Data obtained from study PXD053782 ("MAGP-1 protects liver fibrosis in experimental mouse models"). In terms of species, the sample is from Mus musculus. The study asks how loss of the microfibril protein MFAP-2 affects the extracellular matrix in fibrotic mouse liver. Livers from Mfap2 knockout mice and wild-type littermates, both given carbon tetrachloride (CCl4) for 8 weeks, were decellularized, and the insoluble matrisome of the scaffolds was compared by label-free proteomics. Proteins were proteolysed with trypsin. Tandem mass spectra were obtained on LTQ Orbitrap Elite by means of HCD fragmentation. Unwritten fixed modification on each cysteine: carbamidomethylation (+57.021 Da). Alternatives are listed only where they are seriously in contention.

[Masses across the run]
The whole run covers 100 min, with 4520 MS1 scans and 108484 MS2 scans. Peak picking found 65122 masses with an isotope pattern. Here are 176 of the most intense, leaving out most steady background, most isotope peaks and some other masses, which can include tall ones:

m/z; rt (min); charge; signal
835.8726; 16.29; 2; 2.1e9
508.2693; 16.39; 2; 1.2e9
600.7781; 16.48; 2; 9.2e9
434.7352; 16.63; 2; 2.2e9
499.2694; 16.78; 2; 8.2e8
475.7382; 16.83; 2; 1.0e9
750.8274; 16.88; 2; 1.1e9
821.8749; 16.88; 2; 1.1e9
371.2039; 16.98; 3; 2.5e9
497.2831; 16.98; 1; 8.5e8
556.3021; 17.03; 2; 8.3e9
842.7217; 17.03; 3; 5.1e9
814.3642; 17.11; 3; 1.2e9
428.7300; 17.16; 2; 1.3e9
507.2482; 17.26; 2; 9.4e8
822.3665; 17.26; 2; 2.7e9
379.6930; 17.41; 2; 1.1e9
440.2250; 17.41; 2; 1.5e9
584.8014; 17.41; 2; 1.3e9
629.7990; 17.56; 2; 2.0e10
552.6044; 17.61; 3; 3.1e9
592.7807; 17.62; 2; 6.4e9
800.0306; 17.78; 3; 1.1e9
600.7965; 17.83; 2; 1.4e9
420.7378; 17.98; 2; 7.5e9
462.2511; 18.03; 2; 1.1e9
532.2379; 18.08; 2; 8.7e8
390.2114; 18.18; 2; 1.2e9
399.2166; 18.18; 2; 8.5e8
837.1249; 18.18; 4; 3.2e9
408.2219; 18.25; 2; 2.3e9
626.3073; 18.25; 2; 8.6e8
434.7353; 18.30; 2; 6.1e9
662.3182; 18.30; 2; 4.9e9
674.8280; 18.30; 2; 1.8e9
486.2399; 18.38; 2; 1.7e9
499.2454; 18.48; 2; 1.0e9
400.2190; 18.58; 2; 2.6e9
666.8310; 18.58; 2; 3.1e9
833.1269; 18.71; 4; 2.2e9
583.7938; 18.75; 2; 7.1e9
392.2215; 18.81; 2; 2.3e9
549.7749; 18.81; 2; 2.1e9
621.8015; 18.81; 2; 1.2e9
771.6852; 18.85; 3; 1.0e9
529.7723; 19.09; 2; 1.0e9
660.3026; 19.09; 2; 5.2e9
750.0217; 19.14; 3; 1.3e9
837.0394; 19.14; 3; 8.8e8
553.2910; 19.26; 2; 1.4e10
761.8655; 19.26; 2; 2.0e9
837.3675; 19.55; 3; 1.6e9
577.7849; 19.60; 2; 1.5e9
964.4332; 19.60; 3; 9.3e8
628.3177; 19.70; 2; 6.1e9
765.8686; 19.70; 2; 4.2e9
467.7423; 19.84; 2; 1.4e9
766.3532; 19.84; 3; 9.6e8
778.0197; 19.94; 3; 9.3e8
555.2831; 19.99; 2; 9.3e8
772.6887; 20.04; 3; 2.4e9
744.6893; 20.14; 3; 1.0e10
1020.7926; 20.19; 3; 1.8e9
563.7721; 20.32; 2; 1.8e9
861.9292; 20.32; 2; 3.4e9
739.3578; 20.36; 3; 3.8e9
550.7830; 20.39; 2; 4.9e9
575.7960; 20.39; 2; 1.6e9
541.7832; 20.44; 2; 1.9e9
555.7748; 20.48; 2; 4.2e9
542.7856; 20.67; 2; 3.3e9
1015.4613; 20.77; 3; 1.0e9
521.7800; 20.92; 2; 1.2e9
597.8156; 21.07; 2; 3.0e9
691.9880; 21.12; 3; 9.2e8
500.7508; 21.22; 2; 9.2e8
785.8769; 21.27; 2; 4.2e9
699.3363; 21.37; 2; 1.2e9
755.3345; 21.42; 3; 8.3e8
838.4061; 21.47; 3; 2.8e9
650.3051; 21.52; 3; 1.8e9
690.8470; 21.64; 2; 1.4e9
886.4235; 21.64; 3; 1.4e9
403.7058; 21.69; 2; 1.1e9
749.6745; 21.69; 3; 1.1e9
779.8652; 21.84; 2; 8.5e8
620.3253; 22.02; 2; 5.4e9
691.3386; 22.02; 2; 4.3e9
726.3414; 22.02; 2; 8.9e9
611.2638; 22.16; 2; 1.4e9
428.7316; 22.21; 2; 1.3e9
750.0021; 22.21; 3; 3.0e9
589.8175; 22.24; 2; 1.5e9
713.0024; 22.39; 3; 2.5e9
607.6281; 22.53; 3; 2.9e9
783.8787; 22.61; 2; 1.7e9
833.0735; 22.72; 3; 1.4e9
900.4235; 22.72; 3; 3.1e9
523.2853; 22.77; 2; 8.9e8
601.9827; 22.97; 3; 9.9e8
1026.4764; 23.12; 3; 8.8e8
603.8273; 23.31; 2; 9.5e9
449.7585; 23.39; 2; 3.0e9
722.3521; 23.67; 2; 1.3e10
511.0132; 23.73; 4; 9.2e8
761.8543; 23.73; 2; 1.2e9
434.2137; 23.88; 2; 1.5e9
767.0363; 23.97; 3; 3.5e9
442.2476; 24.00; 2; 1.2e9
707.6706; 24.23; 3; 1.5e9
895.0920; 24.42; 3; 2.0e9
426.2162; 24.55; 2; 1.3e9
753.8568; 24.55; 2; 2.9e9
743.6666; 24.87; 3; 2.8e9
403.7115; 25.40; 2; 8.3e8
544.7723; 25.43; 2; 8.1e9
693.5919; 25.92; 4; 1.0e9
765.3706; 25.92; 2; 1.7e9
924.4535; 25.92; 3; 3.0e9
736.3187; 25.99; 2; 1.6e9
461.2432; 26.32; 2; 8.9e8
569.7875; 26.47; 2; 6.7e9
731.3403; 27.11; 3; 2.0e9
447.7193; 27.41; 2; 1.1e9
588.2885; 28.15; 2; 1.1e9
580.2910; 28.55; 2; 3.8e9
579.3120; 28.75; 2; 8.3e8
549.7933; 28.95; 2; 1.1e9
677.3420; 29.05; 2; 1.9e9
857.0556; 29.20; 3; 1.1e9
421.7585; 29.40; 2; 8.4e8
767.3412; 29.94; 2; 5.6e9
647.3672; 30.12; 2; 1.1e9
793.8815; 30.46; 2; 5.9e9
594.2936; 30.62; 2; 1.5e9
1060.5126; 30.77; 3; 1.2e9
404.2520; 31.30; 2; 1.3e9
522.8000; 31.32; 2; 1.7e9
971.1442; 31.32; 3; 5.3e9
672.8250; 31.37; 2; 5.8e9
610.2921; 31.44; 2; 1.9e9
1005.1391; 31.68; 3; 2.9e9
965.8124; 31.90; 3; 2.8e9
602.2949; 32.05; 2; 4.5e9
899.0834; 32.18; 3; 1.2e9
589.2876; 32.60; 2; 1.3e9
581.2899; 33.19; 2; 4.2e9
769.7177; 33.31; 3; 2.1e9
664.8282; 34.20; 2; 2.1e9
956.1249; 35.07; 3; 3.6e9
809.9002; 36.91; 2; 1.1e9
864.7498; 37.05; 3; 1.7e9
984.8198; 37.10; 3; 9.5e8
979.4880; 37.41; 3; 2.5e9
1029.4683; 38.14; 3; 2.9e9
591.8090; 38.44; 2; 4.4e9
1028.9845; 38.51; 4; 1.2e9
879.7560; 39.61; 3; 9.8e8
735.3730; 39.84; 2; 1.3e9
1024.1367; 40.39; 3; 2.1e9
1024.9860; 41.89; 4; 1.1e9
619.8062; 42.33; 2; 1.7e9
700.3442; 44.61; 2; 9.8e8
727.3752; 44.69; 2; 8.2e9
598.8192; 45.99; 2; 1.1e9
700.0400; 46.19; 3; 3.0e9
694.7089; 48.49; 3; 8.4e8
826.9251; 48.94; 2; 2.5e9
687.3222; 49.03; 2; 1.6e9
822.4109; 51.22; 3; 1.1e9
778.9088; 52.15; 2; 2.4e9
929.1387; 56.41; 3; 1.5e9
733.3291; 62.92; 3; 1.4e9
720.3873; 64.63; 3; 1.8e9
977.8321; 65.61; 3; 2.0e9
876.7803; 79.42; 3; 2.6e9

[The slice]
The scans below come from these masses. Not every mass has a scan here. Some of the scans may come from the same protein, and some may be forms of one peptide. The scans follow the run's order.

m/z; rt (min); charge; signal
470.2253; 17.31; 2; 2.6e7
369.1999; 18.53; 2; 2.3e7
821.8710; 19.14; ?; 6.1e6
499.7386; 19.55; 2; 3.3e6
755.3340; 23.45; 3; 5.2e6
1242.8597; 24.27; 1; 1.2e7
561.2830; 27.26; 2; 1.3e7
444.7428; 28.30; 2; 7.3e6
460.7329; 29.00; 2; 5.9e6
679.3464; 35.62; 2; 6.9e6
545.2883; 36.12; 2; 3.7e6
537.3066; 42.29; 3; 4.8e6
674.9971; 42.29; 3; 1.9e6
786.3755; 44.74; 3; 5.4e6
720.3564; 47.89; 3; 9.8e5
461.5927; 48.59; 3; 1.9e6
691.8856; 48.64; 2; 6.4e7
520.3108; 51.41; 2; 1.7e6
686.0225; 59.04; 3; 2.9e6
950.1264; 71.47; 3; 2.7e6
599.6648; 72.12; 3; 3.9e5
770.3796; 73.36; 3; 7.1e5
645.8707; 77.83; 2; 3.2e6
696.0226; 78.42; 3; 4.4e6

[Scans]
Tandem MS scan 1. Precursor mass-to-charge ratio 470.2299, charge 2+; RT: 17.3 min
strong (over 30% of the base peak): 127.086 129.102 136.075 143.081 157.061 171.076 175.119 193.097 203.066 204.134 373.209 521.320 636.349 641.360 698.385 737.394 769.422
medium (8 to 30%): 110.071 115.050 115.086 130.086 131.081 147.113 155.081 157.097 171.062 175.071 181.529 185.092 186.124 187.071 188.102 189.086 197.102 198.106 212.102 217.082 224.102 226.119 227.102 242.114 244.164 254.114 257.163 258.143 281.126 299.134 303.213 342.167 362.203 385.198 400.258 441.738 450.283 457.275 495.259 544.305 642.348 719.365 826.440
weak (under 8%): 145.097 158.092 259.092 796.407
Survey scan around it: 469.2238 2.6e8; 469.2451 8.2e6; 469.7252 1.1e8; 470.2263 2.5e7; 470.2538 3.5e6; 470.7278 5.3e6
Suggested sequence: SDTDAFKR
Estimated confidence: secure, 99%
Source protein: Carnitine O-palmitoyltransferase 2, mitochondrial (Cpt2, P52825)
Peak assignments:
521.320  y4
175.119  y1
636.349  y5
737.394  y6
203.066  b2
175.071  a2
450.283  y3
303.213  y2
158.092  y1-NH3

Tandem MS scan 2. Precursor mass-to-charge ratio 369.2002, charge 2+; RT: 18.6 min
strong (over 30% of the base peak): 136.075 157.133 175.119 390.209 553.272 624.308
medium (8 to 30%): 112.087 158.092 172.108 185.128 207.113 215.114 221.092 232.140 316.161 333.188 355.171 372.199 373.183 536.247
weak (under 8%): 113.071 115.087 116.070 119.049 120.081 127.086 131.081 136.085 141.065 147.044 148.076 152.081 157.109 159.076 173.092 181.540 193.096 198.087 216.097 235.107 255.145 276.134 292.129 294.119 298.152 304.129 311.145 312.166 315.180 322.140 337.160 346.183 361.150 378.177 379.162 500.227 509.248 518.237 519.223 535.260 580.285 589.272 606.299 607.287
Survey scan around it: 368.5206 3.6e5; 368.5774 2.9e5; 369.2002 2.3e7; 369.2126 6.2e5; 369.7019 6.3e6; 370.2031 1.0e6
Suggested sequence: LAYGTGR
Estimated confidence: secure, 99%
Source protein: Protein DDI1 homolog 2 (Ddi2, A2ADY9)
Peak assignments:
136.075  imm Y
553.272  y5
390.209  y4
157.133  a2
624.308  y6
175.119  y1
158.092  y1-NH3
215.114  y2-NH3
185.128  b2
373.183  y4-NH3
207.113  internal AY-CO
221.092  internal YG
316.161  y3-NH3
536.247  y5-NH3
333.188  y3
112.087  imm R-NH3
232.140  y2
372.199  y4-H2O
198.087  internal GTG-H2O
235.107  internal AY
159.076  internal GT
322.140  internal YGT
292.129  internal AYG
607.287  y6-NH3
157.109  y1-H2O
535.260  y5-H2O
131.081  internal GT-CO
193.096  internal YG-CO
216.097  internal GTG
379.162  internal YGTG
141.065  internal GT-H2O
606.299  y6-H2O
315.180  y3-H2O
304.129  internal YGT-H2O

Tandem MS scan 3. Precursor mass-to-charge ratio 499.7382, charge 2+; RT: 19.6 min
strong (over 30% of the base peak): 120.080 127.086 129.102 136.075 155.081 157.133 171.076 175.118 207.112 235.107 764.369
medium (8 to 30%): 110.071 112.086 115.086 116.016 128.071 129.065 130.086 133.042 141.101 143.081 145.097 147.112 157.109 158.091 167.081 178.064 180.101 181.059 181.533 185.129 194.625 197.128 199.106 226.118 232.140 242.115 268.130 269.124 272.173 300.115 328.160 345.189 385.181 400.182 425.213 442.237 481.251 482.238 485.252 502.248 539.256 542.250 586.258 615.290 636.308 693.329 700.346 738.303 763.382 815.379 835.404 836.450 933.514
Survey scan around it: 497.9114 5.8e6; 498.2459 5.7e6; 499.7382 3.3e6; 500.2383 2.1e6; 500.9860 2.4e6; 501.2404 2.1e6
Suggested sequence: not identified

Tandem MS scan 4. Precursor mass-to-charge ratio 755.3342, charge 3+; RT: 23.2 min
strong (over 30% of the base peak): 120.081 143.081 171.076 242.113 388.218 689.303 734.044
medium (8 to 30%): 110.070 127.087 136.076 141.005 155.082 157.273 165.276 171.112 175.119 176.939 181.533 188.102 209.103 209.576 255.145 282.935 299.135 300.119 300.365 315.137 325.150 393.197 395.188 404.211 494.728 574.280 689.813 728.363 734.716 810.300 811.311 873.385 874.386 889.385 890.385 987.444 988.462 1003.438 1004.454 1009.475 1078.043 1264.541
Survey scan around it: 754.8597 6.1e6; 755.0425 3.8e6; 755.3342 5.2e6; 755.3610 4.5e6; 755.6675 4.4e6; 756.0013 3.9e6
Suggested sequence: unidentified

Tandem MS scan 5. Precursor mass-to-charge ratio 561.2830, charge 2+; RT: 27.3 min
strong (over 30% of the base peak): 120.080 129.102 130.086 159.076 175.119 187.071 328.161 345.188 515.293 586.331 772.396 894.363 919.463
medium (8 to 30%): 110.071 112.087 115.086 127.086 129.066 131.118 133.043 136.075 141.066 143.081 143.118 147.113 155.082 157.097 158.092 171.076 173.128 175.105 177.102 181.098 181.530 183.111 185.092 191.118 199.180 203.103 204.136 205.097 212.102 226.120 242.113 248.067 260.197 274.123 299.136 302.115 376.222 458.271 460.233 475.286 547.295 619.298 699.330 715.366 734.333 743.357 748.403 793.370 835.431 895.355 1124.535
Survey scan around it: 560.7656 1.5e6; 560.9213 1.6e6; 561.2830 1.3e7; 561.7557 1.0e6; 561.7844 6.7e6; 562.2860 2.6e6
Suggested sequence: TTFGEAGLP(+15.99)GR
Estimated confidence: favoured, 75%
Source protein: Type IV collagen alpha 6 chain (Col4a6, Q9ESQ1), if the peptide is right
Peak assignments:
120.080  imm F
772.396  y8
586.331  y6
919.463  y9
515.293  y5
345.188  y3
187.071  internal GE
175.119  y1
328.161  y3-NH3
159.076  internal GE-CO
185.092  b2-H2O
177.102  internal FG-CO
205.097  internal FG
171.076  internal P(+15.99)G
175.105  a2
715.366  y7
203.103  b2
458.271  y4
143.081  internal P(+15.99)G-CO
460.233  y9^2+
129.066  internal AG
112.087  imm R-NH3
158.092  y1-NH3

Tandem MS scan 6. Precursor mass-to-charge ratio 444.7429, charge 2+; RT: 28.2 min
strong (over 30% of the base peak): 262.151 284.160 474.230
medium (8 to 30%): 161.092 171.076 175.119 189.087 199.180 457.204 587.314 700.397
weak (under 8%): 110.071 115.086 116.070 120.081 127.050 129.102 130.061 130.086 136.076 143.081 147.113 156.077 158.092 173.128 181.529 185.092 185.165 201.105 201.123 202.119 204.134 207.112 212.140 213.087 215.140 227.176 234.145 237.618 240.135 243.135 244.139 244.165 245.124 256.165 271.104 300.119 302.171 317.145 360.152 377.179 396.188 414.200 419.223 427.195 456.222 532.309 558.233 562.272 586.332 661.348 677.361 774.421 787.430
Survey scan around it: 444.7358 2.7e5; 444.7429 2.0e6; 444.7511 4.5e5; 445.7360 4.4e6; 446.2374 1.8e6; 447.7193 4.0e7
Suggested sequence: TSLIPDSR
Estimated confidence: secure, 99%
Source protein: Arf-GAP domain and FG repeat-containing protein 2 (Agfg2, Q80WC7)
Peak assignments:
262.151  y2
474.230  y4
284.160  b3-H2O
587.314  y5
161.092  a2
189.087  b2
700.397  y6
175.119  y1
199.180  internal LI-CO
171.076  b2-H2O
457.204  y4-NH3
302.171  b3
245.124  y2-NH3
173.128  internal SL-CO
377.179  y3
158.092  y1-NH3
213.087  internal PD
201.123  internal SL
787.430  y7
227.176  internal LI
244.139  y2-H2O
185.092  internal PD-CO
360.152  y3-NH3
237.618  y4^2+
300.119  internal PDS
456.222  y4-H2O

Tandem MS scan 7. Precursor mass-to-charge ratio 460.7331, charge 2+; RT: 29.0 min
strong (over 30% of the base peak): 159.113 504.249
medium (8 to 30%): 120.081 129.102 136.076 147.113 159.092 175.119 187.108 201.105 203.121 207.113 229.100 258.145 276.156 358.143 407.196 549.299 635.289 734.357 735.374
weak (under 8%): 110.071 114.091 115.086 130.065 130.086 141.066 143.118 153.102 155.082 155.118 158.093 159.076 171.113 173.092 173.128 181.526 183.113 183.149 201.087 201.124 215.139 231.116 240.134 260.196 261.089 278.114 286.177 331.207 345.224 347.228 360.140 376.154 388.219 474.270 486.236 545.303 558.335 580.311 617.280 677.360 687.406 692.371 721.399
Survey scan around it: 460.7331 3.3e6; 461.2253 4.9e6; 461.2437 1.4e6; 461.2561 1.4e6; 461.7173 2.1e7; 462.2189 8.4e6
Suggested sequence: SVVMPMEK
Estimated confidence: secure, 99%
Source protein: Rab GTPase-binding effector protein 1 (Rabep1, O35551)
Peak assignments:
159.113  a2
504.249  y4
187.108  b2
358.143  internal PME
276.156  y2
229.100  internal MP
258.145  y2-H2O
635.289  y5
734.357  y6
147.113  y1
129.102  y1-H2O
201.105  internal MP-CO
203.121  internal VM-CO
407.196  y3
231.116  internal VM
130.086  y1-NH3
286.177  b3
486.236  y4-H2O
261.089  internal ME
360.140  internal MPM
617.280  y5-H2O

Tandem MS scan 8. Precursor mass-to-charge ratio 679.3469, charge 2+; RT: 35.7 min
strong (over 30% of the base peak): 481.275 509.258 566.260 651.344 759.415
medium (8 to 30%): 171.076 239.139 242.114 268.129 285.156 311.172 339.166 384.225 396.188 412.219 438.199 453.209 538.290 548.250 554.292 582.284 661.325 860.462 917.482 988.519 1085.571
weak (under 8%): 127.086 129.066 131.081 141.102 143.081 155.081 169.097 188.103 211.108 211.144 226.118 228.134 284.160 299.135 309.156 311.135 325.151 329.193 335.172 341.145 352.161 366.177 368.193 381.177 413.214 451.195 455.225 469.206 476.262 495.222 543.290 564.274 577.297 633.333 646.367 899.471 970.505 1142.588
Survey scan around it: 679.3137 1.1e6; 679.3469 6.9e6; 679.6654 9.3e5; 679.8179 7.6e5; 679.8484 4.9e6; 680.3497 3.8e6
Suggested sequence: GASGPAGTP(+15.99)GLFGPR
Estimated confidence: probable, 90%
Source protein: Type IV collagen alpha 6 chain (Col4a6, Q9ESQ1)
Peak assignments:
759.415  y7
917.482  y9
1085.571  y11
988.519  y10
860.462  y8
899.471  y9-H2O
352.161  b5-H2O
129.066  b2
476.262  y4
329.193  y3
543.290  y11^2+
188.103  a3
646.367  y6
1142.588  y12
970.505  y10-H2O

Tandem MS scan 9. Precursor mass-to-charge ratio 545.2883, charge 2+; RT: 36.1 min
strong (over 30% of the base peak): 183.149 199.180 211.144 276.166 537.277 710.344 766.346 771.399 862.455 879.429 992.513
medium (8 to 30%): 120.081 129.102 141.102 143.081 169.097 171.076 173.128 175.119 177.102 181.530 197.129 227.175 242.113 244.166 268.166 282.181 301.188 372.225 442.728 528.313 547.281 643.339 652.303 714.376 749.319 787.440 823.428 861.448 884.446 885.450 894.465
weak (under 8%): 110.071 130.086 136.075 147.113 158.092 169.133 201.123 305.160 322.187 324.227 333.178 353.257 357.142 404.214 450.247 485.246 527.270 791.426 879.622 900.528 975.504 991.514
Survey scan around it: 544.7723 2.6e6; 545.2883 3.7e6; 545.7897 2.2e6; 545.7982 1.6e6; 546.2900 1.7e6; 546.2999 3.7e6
Suggested sequence: PLLNDSQFR
Estimated confidence: secure, 99%
Source protein: Carnitine O-palmitoyltransferase 2, mitochondrial (Cpt2, P52825)
Peak assignments:
879.429  y7
183.149  a2
766.346  y6
211.144  b2
992.513  y8
199.180  internal LL-CO
537.277  y4
120.081  imm F
175.119  y1
227.175  internal LL
652.303  y5
749.319  y6-NH3
158.092  y1-NH3
305.160  y2-NH3
324.227  b3
322.187  y2
450.247  y3

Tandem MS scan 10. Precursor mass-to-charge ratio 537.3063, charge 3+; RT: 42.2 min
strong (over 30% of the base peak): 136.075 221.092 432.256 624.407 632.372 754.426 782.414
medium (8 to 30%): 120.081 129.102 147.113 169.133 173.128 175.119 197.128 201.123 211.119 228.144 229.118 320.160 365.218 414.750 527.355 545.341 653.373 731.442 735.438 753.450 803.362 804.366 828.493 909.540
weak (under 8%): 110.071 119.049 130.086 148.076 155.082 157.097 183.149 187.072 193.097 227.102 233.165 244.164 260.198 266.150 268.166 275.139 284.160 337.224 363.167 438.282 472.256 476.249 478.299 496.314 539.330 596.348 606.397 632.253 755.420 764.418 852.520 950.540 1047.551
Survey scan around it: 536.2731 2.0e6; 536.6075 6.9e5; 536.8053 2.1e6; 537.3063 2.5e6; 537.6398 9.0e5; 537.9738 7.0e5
Suggested sequence: ARPLTGGEPVSLGSLR
Estimated confidence: secure, 99%
Source protein: Glutathione peroxidase 1 (Gpx1, P11352)
Peak assignments:
632.372  y6
782.414  b8
432.256  y4
828.493  y8
731.442  y7
653.373  b7
545.341  y5
211.119  b2-NH3
175.119  y1
228.144  b2
414.750  y8^2+
284.160  internal PVS
539.330  b5
266.150  internal PVS-H2O
438.282  b4
596.348  b6
1047.551  b11-H2O

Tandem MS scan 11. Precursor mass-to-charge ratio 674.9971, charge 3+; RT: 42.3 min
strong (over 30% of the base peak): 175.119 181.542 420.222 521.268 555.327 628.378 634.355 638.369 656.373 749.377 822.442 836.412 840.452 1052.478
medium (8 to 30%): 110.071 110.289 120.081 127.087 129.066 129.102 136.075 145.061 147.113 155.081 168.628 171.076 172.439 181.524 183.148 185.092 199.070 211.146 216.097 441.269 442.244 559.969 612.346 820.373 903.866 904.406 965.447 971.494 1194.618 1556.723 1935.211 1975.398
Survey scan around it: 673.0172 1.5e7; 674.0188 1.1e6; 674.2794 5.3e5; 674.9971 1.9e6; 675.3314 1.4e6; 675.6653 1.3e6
Suggested sequence: RDGLLTPSMSESDLTTSGR
Estimated confidence: secure, 99%
Source protein: Tyrosine-protein phosphatase non-receptor type 21 (Ptpn21, Q62136)
Peak assignments:
656.373  b6
836.412  y8
840.452  b8
521.268  y5
634.355  y6
175.119  y1
555.327  b5
749.377  y7
1052.478  y10
822.442  b8-H2O
420.222  y4
628.378  a6
638.369  b6-H2O
971.494  b9
442.244  b4
965.447  y9
185.092  internal PS
145.061  internal SG

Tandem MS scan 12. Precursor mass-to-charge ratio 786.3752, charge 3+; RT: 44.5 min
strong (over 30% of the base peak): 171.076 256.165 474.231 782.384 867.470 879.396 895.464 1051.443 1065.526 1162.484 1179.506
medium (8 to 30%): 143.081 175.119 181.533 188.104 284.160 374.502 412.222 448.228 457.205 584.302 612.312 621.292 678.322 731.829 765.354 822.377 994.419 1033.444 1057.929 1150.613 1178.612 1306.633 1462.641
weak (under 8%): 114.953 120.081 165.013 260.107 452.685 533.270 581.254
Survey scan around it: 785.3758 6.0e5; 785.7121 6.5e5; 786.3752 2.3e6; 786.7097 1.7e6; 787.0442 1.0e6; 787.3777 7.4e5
Suggested sequence: DGRP(+15.99)GLP(+15.99)GLP(+15.99)GIQGDGGSGFP(+15.99)GER
Estimated confidence: favoured, 70%
Source protein: Type IV collagen alpha 6 chain (Col4a6, Q9ESQ1), if the peptide is right
Peak assignments:
895.464  b9
1051.443  y11
867.470  a9
879.396  y9
474.231  y4
171.076  internal P(+15.99)G
1065.526  b11
1179.506  y12
782.384  b8
1162.484  y12-NH3
612.312  b6
284.160  internal P(+15.99)GL
994.419  y10
1178.612  b12
678.322  y6
412.222  internal P(+15.99)GIQ
457.205  y4-NH3
765.354  y7
822.377  y8
1033.444  y11-H2O
175.119  y1
731.829  y15^2+
1462.641  y15
621.292  y5
448.228  b9^2+
143.081  internal P(+15.99)G-CO
533.270  b11^2+
581.254  y12-H2O^2+
120.081  imm F

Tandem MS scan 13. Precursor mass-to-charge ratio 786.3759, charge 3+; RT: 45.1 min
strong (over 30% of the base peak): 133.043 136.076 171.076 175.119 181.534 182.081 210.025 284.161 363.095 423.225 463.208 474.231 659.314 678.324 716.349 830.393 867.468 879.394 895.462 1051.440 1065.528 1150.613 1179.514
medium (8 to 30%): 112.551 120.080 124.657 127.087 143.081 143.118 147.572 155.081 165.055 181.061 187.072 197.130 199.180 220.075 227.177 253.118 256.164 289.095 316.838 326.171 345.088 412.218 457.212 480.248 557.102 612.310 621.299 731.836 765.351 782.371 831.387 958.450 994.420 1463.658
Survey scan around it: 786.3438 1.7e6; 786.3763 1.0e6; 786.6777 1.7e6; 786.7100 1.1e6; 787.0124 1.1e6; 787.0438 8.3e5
Suggested sequence: DGRP(+15.99)GLP(+15.99)GLP(+15.99)GIQGDGGSGFP(+15.99)GER
Estimated confidence: favoured, 70%
Source protein: Type IV collagen alpha 6 chain (Col4a6, Q9ESQ1), if the peptide is right
Peak assignments:
895.462  b9
867.468  a9
1051.440  y11
879.394  y9
474.231  y4
1179.514  y12
175.119  y1
1065.528  b11
678.324  y6
284.161  internal P(+15.99)GL
612.310  b6
831.387  b18-H2O^2+
621.299  y5
994.420  y10
765.351  y7
782.371  b8
958.450  y20^2+
412.218  internal P(+15.99)GIQ
731.836  y15^2+
120.080  imm F

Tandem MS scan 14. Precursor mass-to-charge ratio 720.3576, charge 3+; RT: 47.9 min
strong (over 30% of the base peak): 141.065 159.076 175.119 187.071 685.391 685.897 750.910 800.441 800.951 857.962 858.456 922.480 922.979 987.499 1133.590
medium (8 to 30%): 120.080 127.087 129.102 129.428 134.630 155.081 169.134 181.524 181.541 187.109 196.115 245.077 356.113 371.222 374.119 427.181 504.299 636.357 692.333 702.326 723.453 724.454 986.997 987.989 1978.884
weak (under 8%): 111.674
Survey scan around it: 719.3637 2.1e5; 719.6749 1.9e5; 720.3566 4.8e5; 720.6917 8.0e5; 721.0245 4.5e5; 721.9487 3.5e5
Suggested sequence: GEEEDVMVNNYRPLQPLR
Estimated confidence: probable, 90%
Source protein: Carbonic anhydrase 5A, mitochondrial (Ca5a, P23589)
Peak assignments:
750.910  y12^2+
922.979  y15^2+ isotope
187.071  b2
175.119  y1
159.076  a2
922.480  y15^2+
800.441  y13^2+
685.897  y11^2+ isotope
857.962  y14^2+
685.391  y11^2+
987.499  y16^2+ isotope
723.453  y6
986.997  y16^2+
374.119  internal EED

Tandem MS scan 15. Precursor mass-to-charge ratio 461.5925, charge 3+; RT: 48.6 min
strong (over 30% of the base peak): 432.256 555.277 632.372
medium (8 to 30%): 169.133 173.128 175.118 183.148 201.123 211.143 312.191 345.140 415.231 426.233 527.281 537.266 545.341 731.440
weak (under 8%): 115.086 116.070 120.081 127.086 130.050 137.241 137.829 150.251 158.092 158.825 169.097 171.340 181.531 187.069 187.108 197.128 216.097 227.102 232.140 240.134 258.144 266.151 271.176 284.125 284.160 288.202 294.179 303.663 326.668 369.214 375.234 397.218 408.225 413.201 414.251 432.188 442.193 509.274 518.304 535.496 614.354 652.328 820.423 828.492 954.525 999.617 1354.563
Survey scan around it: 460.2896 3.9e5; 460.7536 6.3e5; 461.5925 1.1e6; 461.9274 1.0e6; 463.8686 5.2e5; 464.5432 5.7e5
Relative to scan 10, this peptide measures about 227.14 Da lighter. Recurring here: scan 10's y1, y4, y5, y6, y7 and y8. Moved by the same mass: scan 10's b4 to 211.143 (b2 here), b5 to 312.191 (b3 here), b6 to 369.214 (b4 here), b7 to 426.233 (b5 here), b8 to 555.277 (b6 here).
Suggested sequence: PLTGGEPVSLGSLR
Estimated confidence: secure, 99%
Source protein: Glutathione peroxidase 1 (Gpx1, P11352)
Peak assignments:
632.372  y6
555.277  b6
432.256  y4
173.128  internal SL-CO
537.266  b6-H2O
545.341  y5
175.118  y1
169.133  internal PV-CO
527.281  y11-H2O^2+
345.140  internal TGGE
183.148  a2
312.191  b3
211.143  b2
201.123  internal SL
415.231  y4-NH3
731.440  y7
426.233  b5
652.328  b7
413.201  internal EPVS
284.160  internal PVS
375.234  y3
187.069  internal GE
240.134  internal SLG-H2O
227.102  internal EP
408.225  b5-H2O
158.092  y1-NH3
614.354  y6-H2O
369.214  b4
271.176  y2-NH3
284.125  internal GEP
258.144  internal SLG
288.202  y2
266.151  internal PVS-H2O
828.492  y8
197.128  internal PV
216.097  internal TGG
820.423  b9-H2O
294.179  b3-H2O
187.108  internal VS
169.097  internal VS-H2O

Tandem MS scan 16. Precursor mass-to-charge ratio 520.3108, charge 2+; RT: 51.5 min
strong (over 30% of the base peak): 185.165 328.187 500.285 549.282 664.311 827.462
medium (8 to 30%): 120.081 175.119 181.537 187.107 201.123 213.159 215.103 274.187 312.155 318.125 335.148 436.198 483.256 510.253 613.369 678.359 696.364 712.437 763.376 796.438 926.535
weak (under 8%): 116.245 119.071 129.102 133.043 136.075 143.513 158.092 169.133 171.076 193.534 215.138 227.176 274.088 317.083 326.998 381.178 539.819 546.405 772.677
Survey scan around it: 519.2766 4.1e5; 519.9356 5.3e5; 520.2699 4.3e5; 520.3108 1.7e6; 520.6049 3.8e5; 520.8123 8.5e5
Suggested sequence: LVDVLPEVR
Estimated confidence: secure, 99%
Source protein: Carbonic anhydrase 5A, mitochondrial (Ca5a, P23589)
Peak assignments:
827.462  y7
185.165  a2
500.285  y4
328.187  b3
274.187  y2
613.369  y5
175.119  y1
712.437  y6
213.159  b2
215.103  internal VD
187.107  internal VD-CO
483.256  y4-NH3
926.535  y8
158.092  y1-NH3

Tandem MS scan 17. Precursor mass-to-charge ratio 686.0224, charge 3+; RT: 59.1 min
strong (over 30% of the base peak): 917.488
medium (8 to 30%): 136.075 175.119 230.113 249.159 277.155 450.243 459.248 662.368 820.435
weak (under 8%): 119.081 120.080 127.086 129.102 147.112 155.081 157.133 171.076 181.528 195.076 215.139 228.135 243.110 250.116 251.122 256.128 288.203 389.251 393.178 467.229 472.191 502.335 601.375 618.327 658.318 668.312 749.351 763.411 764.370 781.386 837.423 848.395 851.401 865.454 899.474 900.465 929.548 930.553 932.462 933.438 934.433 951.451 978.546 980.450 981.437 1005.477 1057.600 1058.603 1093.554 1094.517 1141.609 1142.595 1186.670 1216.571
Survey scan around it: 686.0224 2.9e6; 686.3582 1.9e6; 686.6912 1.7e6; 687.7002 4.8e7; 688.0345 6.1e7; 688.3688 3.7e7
Suggested sequence: LYVQNYTSAVPGTCLTIR
Estimated confidence: secure, 99%
Source protein: Sorting nexin-27 (Snx27, Q3UHD6)
Peak assignments:
917.488  y8
459.248  y8^2+
820.435  y7
136.075  imm Y
249.159  a2
277.155  b2
175.119  y1
662.368  y5
450.243  y8-H2O^2+
763.411  y6
155.081  internal PG
618.327  b5
781.386  b6
900.465  y8-NH3
899.474  y8-H2O
127.086  internal PG-CO
502.335  y4
951.451  b8-H2O
228.135  internal VQ
288.203  y2
243.110  internal QN
256.128  internal PGT
389.251  y3
215.139  internal LT

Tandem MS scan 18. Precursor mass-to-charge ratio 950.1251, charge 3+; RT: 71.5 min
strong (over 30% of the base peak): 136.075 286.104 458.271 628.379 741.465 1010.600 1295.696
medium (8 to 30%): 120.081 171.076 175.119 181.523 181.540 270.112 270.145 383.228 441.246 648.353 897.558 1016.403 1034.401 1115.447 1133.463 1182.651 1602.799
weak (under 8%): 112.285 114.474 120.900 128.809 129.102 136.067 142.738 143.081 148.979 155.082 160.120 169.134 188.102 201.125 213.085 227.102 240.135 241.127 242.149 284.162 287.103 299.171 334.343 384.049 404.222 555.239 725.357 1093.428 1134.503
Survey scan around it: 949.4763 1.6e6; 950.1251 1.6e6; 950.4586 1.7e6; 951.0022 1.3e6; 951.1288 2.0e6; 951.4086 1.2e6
Suggested sequence: GPDSFTDADGAVISGYP(+15.99)GDP(+15.99)GVLGLP(+15.99)GLR
Estimated confidence: uncertain, 40%
Source protein: Type IV collagen alpha 6 chain (Col4a6, Q9ESQ1), if the peptide is right
Peak assignments:
1010.600  y10
1295.696  y13
741.465  y7
136.075  imm Y
286.104  internal P(+15.99)GD
458.271  y4
628.379  y6
171.076  internal P(+15.99)G
270.145  internal P(+15.99)GV
175.119  y1
1034.401  b11
441.246  y4-NH3
1133.463  b12
1182.651  y12
383.228  internal P(+15.99)GVL
897.558  y9
1602.799  y16
120.081  imm F
648.353  y13^2+
1016.403  b11-H2O
1115.447  b12-H2O
270.112  b3
201.125  internal IS
155.082  b2
284.162  internal GLP(+15.99)
143.081  internal P(+15.99)G-CO
555.239  internal P(+15.99)GDP(+15.99)GV

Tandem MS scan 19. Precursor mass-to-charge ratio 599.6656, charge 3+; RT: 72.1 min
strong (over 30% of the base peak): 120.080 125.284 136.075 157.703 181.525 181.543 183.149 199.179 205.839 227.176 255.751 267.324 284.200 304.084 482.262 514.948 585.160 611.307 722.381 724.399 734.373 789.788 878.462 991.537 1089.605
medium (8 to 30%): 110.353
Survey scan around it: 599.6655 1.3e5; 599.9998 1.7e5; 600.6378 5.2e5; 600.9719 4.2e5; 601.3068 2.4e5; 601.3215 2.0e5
Suggested sequence: ILNPDGVPLGPLEFSTK
Estimated confidence: probable, 90%
Source protein: Serine/threonine-protein kinase VRK2 (Vrk2, Q8BN21)
Peak assignments:
878.462  y8
724.399  y6
991.537  y9
611.307  y5
482.262  y4
120.080  imm F
199.179  a2
227.176  b2

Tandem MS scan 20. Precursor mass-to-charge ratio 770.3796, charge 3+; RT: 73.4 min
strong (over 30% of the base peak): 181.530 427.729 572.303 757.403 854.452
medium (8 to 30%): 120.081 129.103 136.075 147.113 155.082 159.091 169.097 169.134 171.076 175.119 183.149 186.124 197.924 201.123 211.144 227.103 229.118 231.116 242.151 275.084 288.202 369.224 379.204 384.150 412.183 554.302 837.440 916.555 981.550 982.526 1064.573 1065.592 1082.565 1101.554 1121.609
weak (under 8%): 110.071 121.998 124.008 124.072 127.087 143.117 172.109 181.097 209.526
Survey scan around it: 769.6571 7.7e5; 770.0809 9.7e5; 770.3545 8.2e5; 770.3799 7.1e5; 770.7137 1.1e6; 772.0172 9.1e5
Suggested sequence: DLSNINCEELGPLPPGWEIR
Estimated confidence: probable, 90%
Source protein: E3 ubiquitin-protein ligase SMURF2 (Smurf2, A2A5Z6)
Peak assignments:
854.452  y7
757.403  y6
427.729  y7^2+
201.123  a2
175.119  y1
183.149  internal PL-CO
155.082  internal GP
1121.609  y10
288.202  y2
159.091  imm W
412.183  b4-H2O
379.204  y6^2+
229.118  b2
211.144  internal PL
127.087  internal GP-CO

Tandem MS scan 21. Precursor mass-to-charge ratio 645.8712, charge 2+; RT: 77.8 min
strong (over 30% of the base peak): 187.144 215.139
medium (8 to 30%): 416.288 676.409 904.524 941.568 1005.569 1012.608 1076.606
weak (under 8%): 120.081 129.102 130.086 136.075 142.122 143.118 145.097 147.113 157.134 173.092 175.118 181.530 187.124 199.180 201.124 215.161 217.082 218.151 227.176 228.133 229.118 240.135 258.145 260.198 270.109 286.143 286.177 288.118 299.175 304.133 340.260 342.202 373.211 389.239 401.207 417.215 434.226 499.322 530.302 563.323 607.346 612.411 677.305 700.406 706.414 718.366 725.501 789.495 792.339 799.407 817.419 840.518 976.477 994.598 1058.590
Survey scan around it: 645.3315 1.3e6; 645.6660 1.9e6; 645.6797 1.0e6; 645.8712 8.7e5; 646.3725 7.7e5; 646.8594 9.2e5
Suggested sequence: TLATDILM(+15.99)GVLK
Estimated confidence: secure, 99%
Source protein: ATP-dependent RNA helicase DHX15 (Dhx15, O35286)
Peak assignments:
187.144  a2
215.139  b2
1076.606  y10
1012.608  y10-CH4SO
1005.569  y9
676.409  y6
416.288  y4
941.568  y9-CH4SO
904.524  y8
286.177  b3
227.176  internal IL
789.495  y7
199.180  internal IL-CO
147.113  y1
563.323  y5
612.411  y6-CH4SO
260.198  y2
129.102  y1-H2O
840.518  y8-CH4SO
288.118  internal ATD
1058.590  y10-H2O
173.092  internal AT
201.124  internal DI-CO
499.322  y5-CH4SO
342.202  internal DIL
304.133  internal M(+15.99)GV
145.097  internal AT-CO
229.118  internal DI
217.082  internal TD
130.086  y1-NH3
417.215  internal LM(+15.99)GV
270.109  internal ATD-H2O
401.207  internal LATD

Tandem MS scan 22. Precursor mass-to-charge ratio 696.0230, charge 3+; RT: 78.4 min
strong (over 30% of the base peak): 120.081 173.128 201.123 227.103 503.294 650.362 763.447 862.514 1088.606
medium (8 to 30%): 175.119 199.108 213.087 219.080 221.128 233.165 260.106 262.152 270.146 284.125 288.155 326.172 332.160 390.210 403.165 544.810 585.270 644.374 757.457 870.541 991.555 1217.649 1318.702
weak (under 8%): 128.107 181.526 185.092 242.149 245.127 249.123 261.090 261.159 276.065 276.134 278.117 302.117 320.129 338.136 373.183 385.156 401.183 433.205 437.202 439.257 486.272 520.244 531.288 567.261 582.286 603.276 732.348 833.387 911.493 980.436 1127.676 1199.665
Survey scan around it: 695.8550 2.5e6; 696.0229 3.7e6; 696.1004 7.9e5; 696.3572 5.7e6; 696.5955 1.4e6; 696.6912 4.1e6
Suggested sequence: SISMTTFTEPEVLFLQSR
Estimated confidence: secure, 99%
Source protein: Arf-GAP domain and FG repeat-containing protein 2 (Agfg2, Q80WC7)
Peak assignments:
650.362  y5
173.128  a2
1088.606  y9
763.447  y6
503.294  y4
227.103  internal EP
862.514  y7
120.081  imm F
201.123  b2
390.210  y3
326.172  internal PEV
199.108  internal EP-CO
991.555  y8
270.146  b3-H2O
288.155  b3
175.119  y1
1318.702  y11
544.810  y9^2+
262.152  y2
233.165  internal LF-CO
221.128  internal TF-CO
219.080  internal SM
1217.649  y10
980.436  b9-H2O
439.257  internal PEVL
261.159  internal LF
603.276  b6-H2O
249.123  internal TF
373.183  y3-NH3
242.149  internal LQ
401.183  b4-H2O
302.117  internal SMT-H2O
486.272  y4-NH3
320.129  internal SMT
245.127  y2-NH3
520.244  b5

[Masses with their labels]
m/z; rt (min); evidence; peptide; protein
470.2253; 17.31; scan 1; SDTDAFKR; Cpt2
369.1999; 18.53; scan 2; LAYGTGR; Ddi2
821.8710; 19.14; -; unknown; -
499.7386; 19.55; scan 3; unknown; -
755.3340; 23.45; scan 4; unknown; -
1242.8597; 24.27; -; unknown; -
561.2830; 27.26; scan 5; TTFGEAGLP(+15.99)GR (uncertain); Col4a6, if the peptide is right
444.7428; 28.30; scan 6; TSLIPDSR; Agfg2
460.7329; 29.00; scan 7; SVVMPMEK; Rabep1
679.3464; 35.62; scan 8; GASGPAGTP(+15.99)GLFGPR; Col4a6
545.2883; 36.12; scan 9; PLLNDSQFR; Cpt2
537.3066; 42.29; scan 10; ARPLTGGEPVSLGSLR; Gpx1
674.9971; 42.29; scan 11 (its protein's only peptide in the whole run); RDGLLTPSMSESDLTTSGR; Ptpn21 (rests on one peptide)
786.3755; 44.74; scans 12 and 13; DGRP(+15.99)GLP(+15.99)GLP(+15.99)GIQGDGGSGFP(+15.99)GER (uncertain); Col4a6, if the peptide is right
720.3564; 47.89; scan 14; GEEEDVMVNNYRPLQPLR; Ca5a
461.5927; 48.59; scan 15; PLTGGEPVSLGSLR; Gpx1
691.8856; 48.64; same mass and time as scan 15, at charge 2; PLTGGEPVSLGSLR; Gpx1
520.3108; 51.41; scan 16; LVDVLPEVR; Ca5a
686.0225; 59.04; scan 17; LYVQNYTSAVPGTCLTIR; Snx27
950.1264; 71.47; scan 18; GPDSFTDADGAVISGYP(+15.99)GDP(+15.99)GVLGLP(+15.99)GLR (only a guess); Col4a6, if the peptide is right
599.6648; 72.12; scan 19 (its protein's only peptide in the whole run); ILNPDGVPLGPLEFSTK; Vrk2 (rests on one peptide)
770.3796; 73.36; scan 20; DLSNINCEELGPLPPGWEIR; Smurf2
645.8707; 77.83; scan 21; TLATDILM(+15.99)GVLK; Dhx15
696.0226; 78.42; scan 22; SISMTTFTEPEVLFLQSR; Agfg2

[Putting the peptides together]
- Scans 1 and 9: 2 peptides of Carnitine O-palmitoyltransferase 2, mitochondrial (Cpt2, P52825). These scans cover residues 70-78 and 183-190 of its 658 residues.
- Scans 6 and 22: 2 peptides of Arf-GAP domain and FG repeat-containing protein 2 (Agfg2, Q80WC7). These scans cover residues 85-102 and 119-126 of its 479 residues.
- Scans 10 and 15: 2 peptides of Glutathione peroxidase 1 (Gpx1, P11352). These scans cover residues 19-34 of its 201 residues.
- Scans 14 and 16: 2 peptides of Carbonic anhydrase 5A, mitochondrial (Ca5a, P23589). These scans cover residues 190-198 and 265-282 of its 299 residues.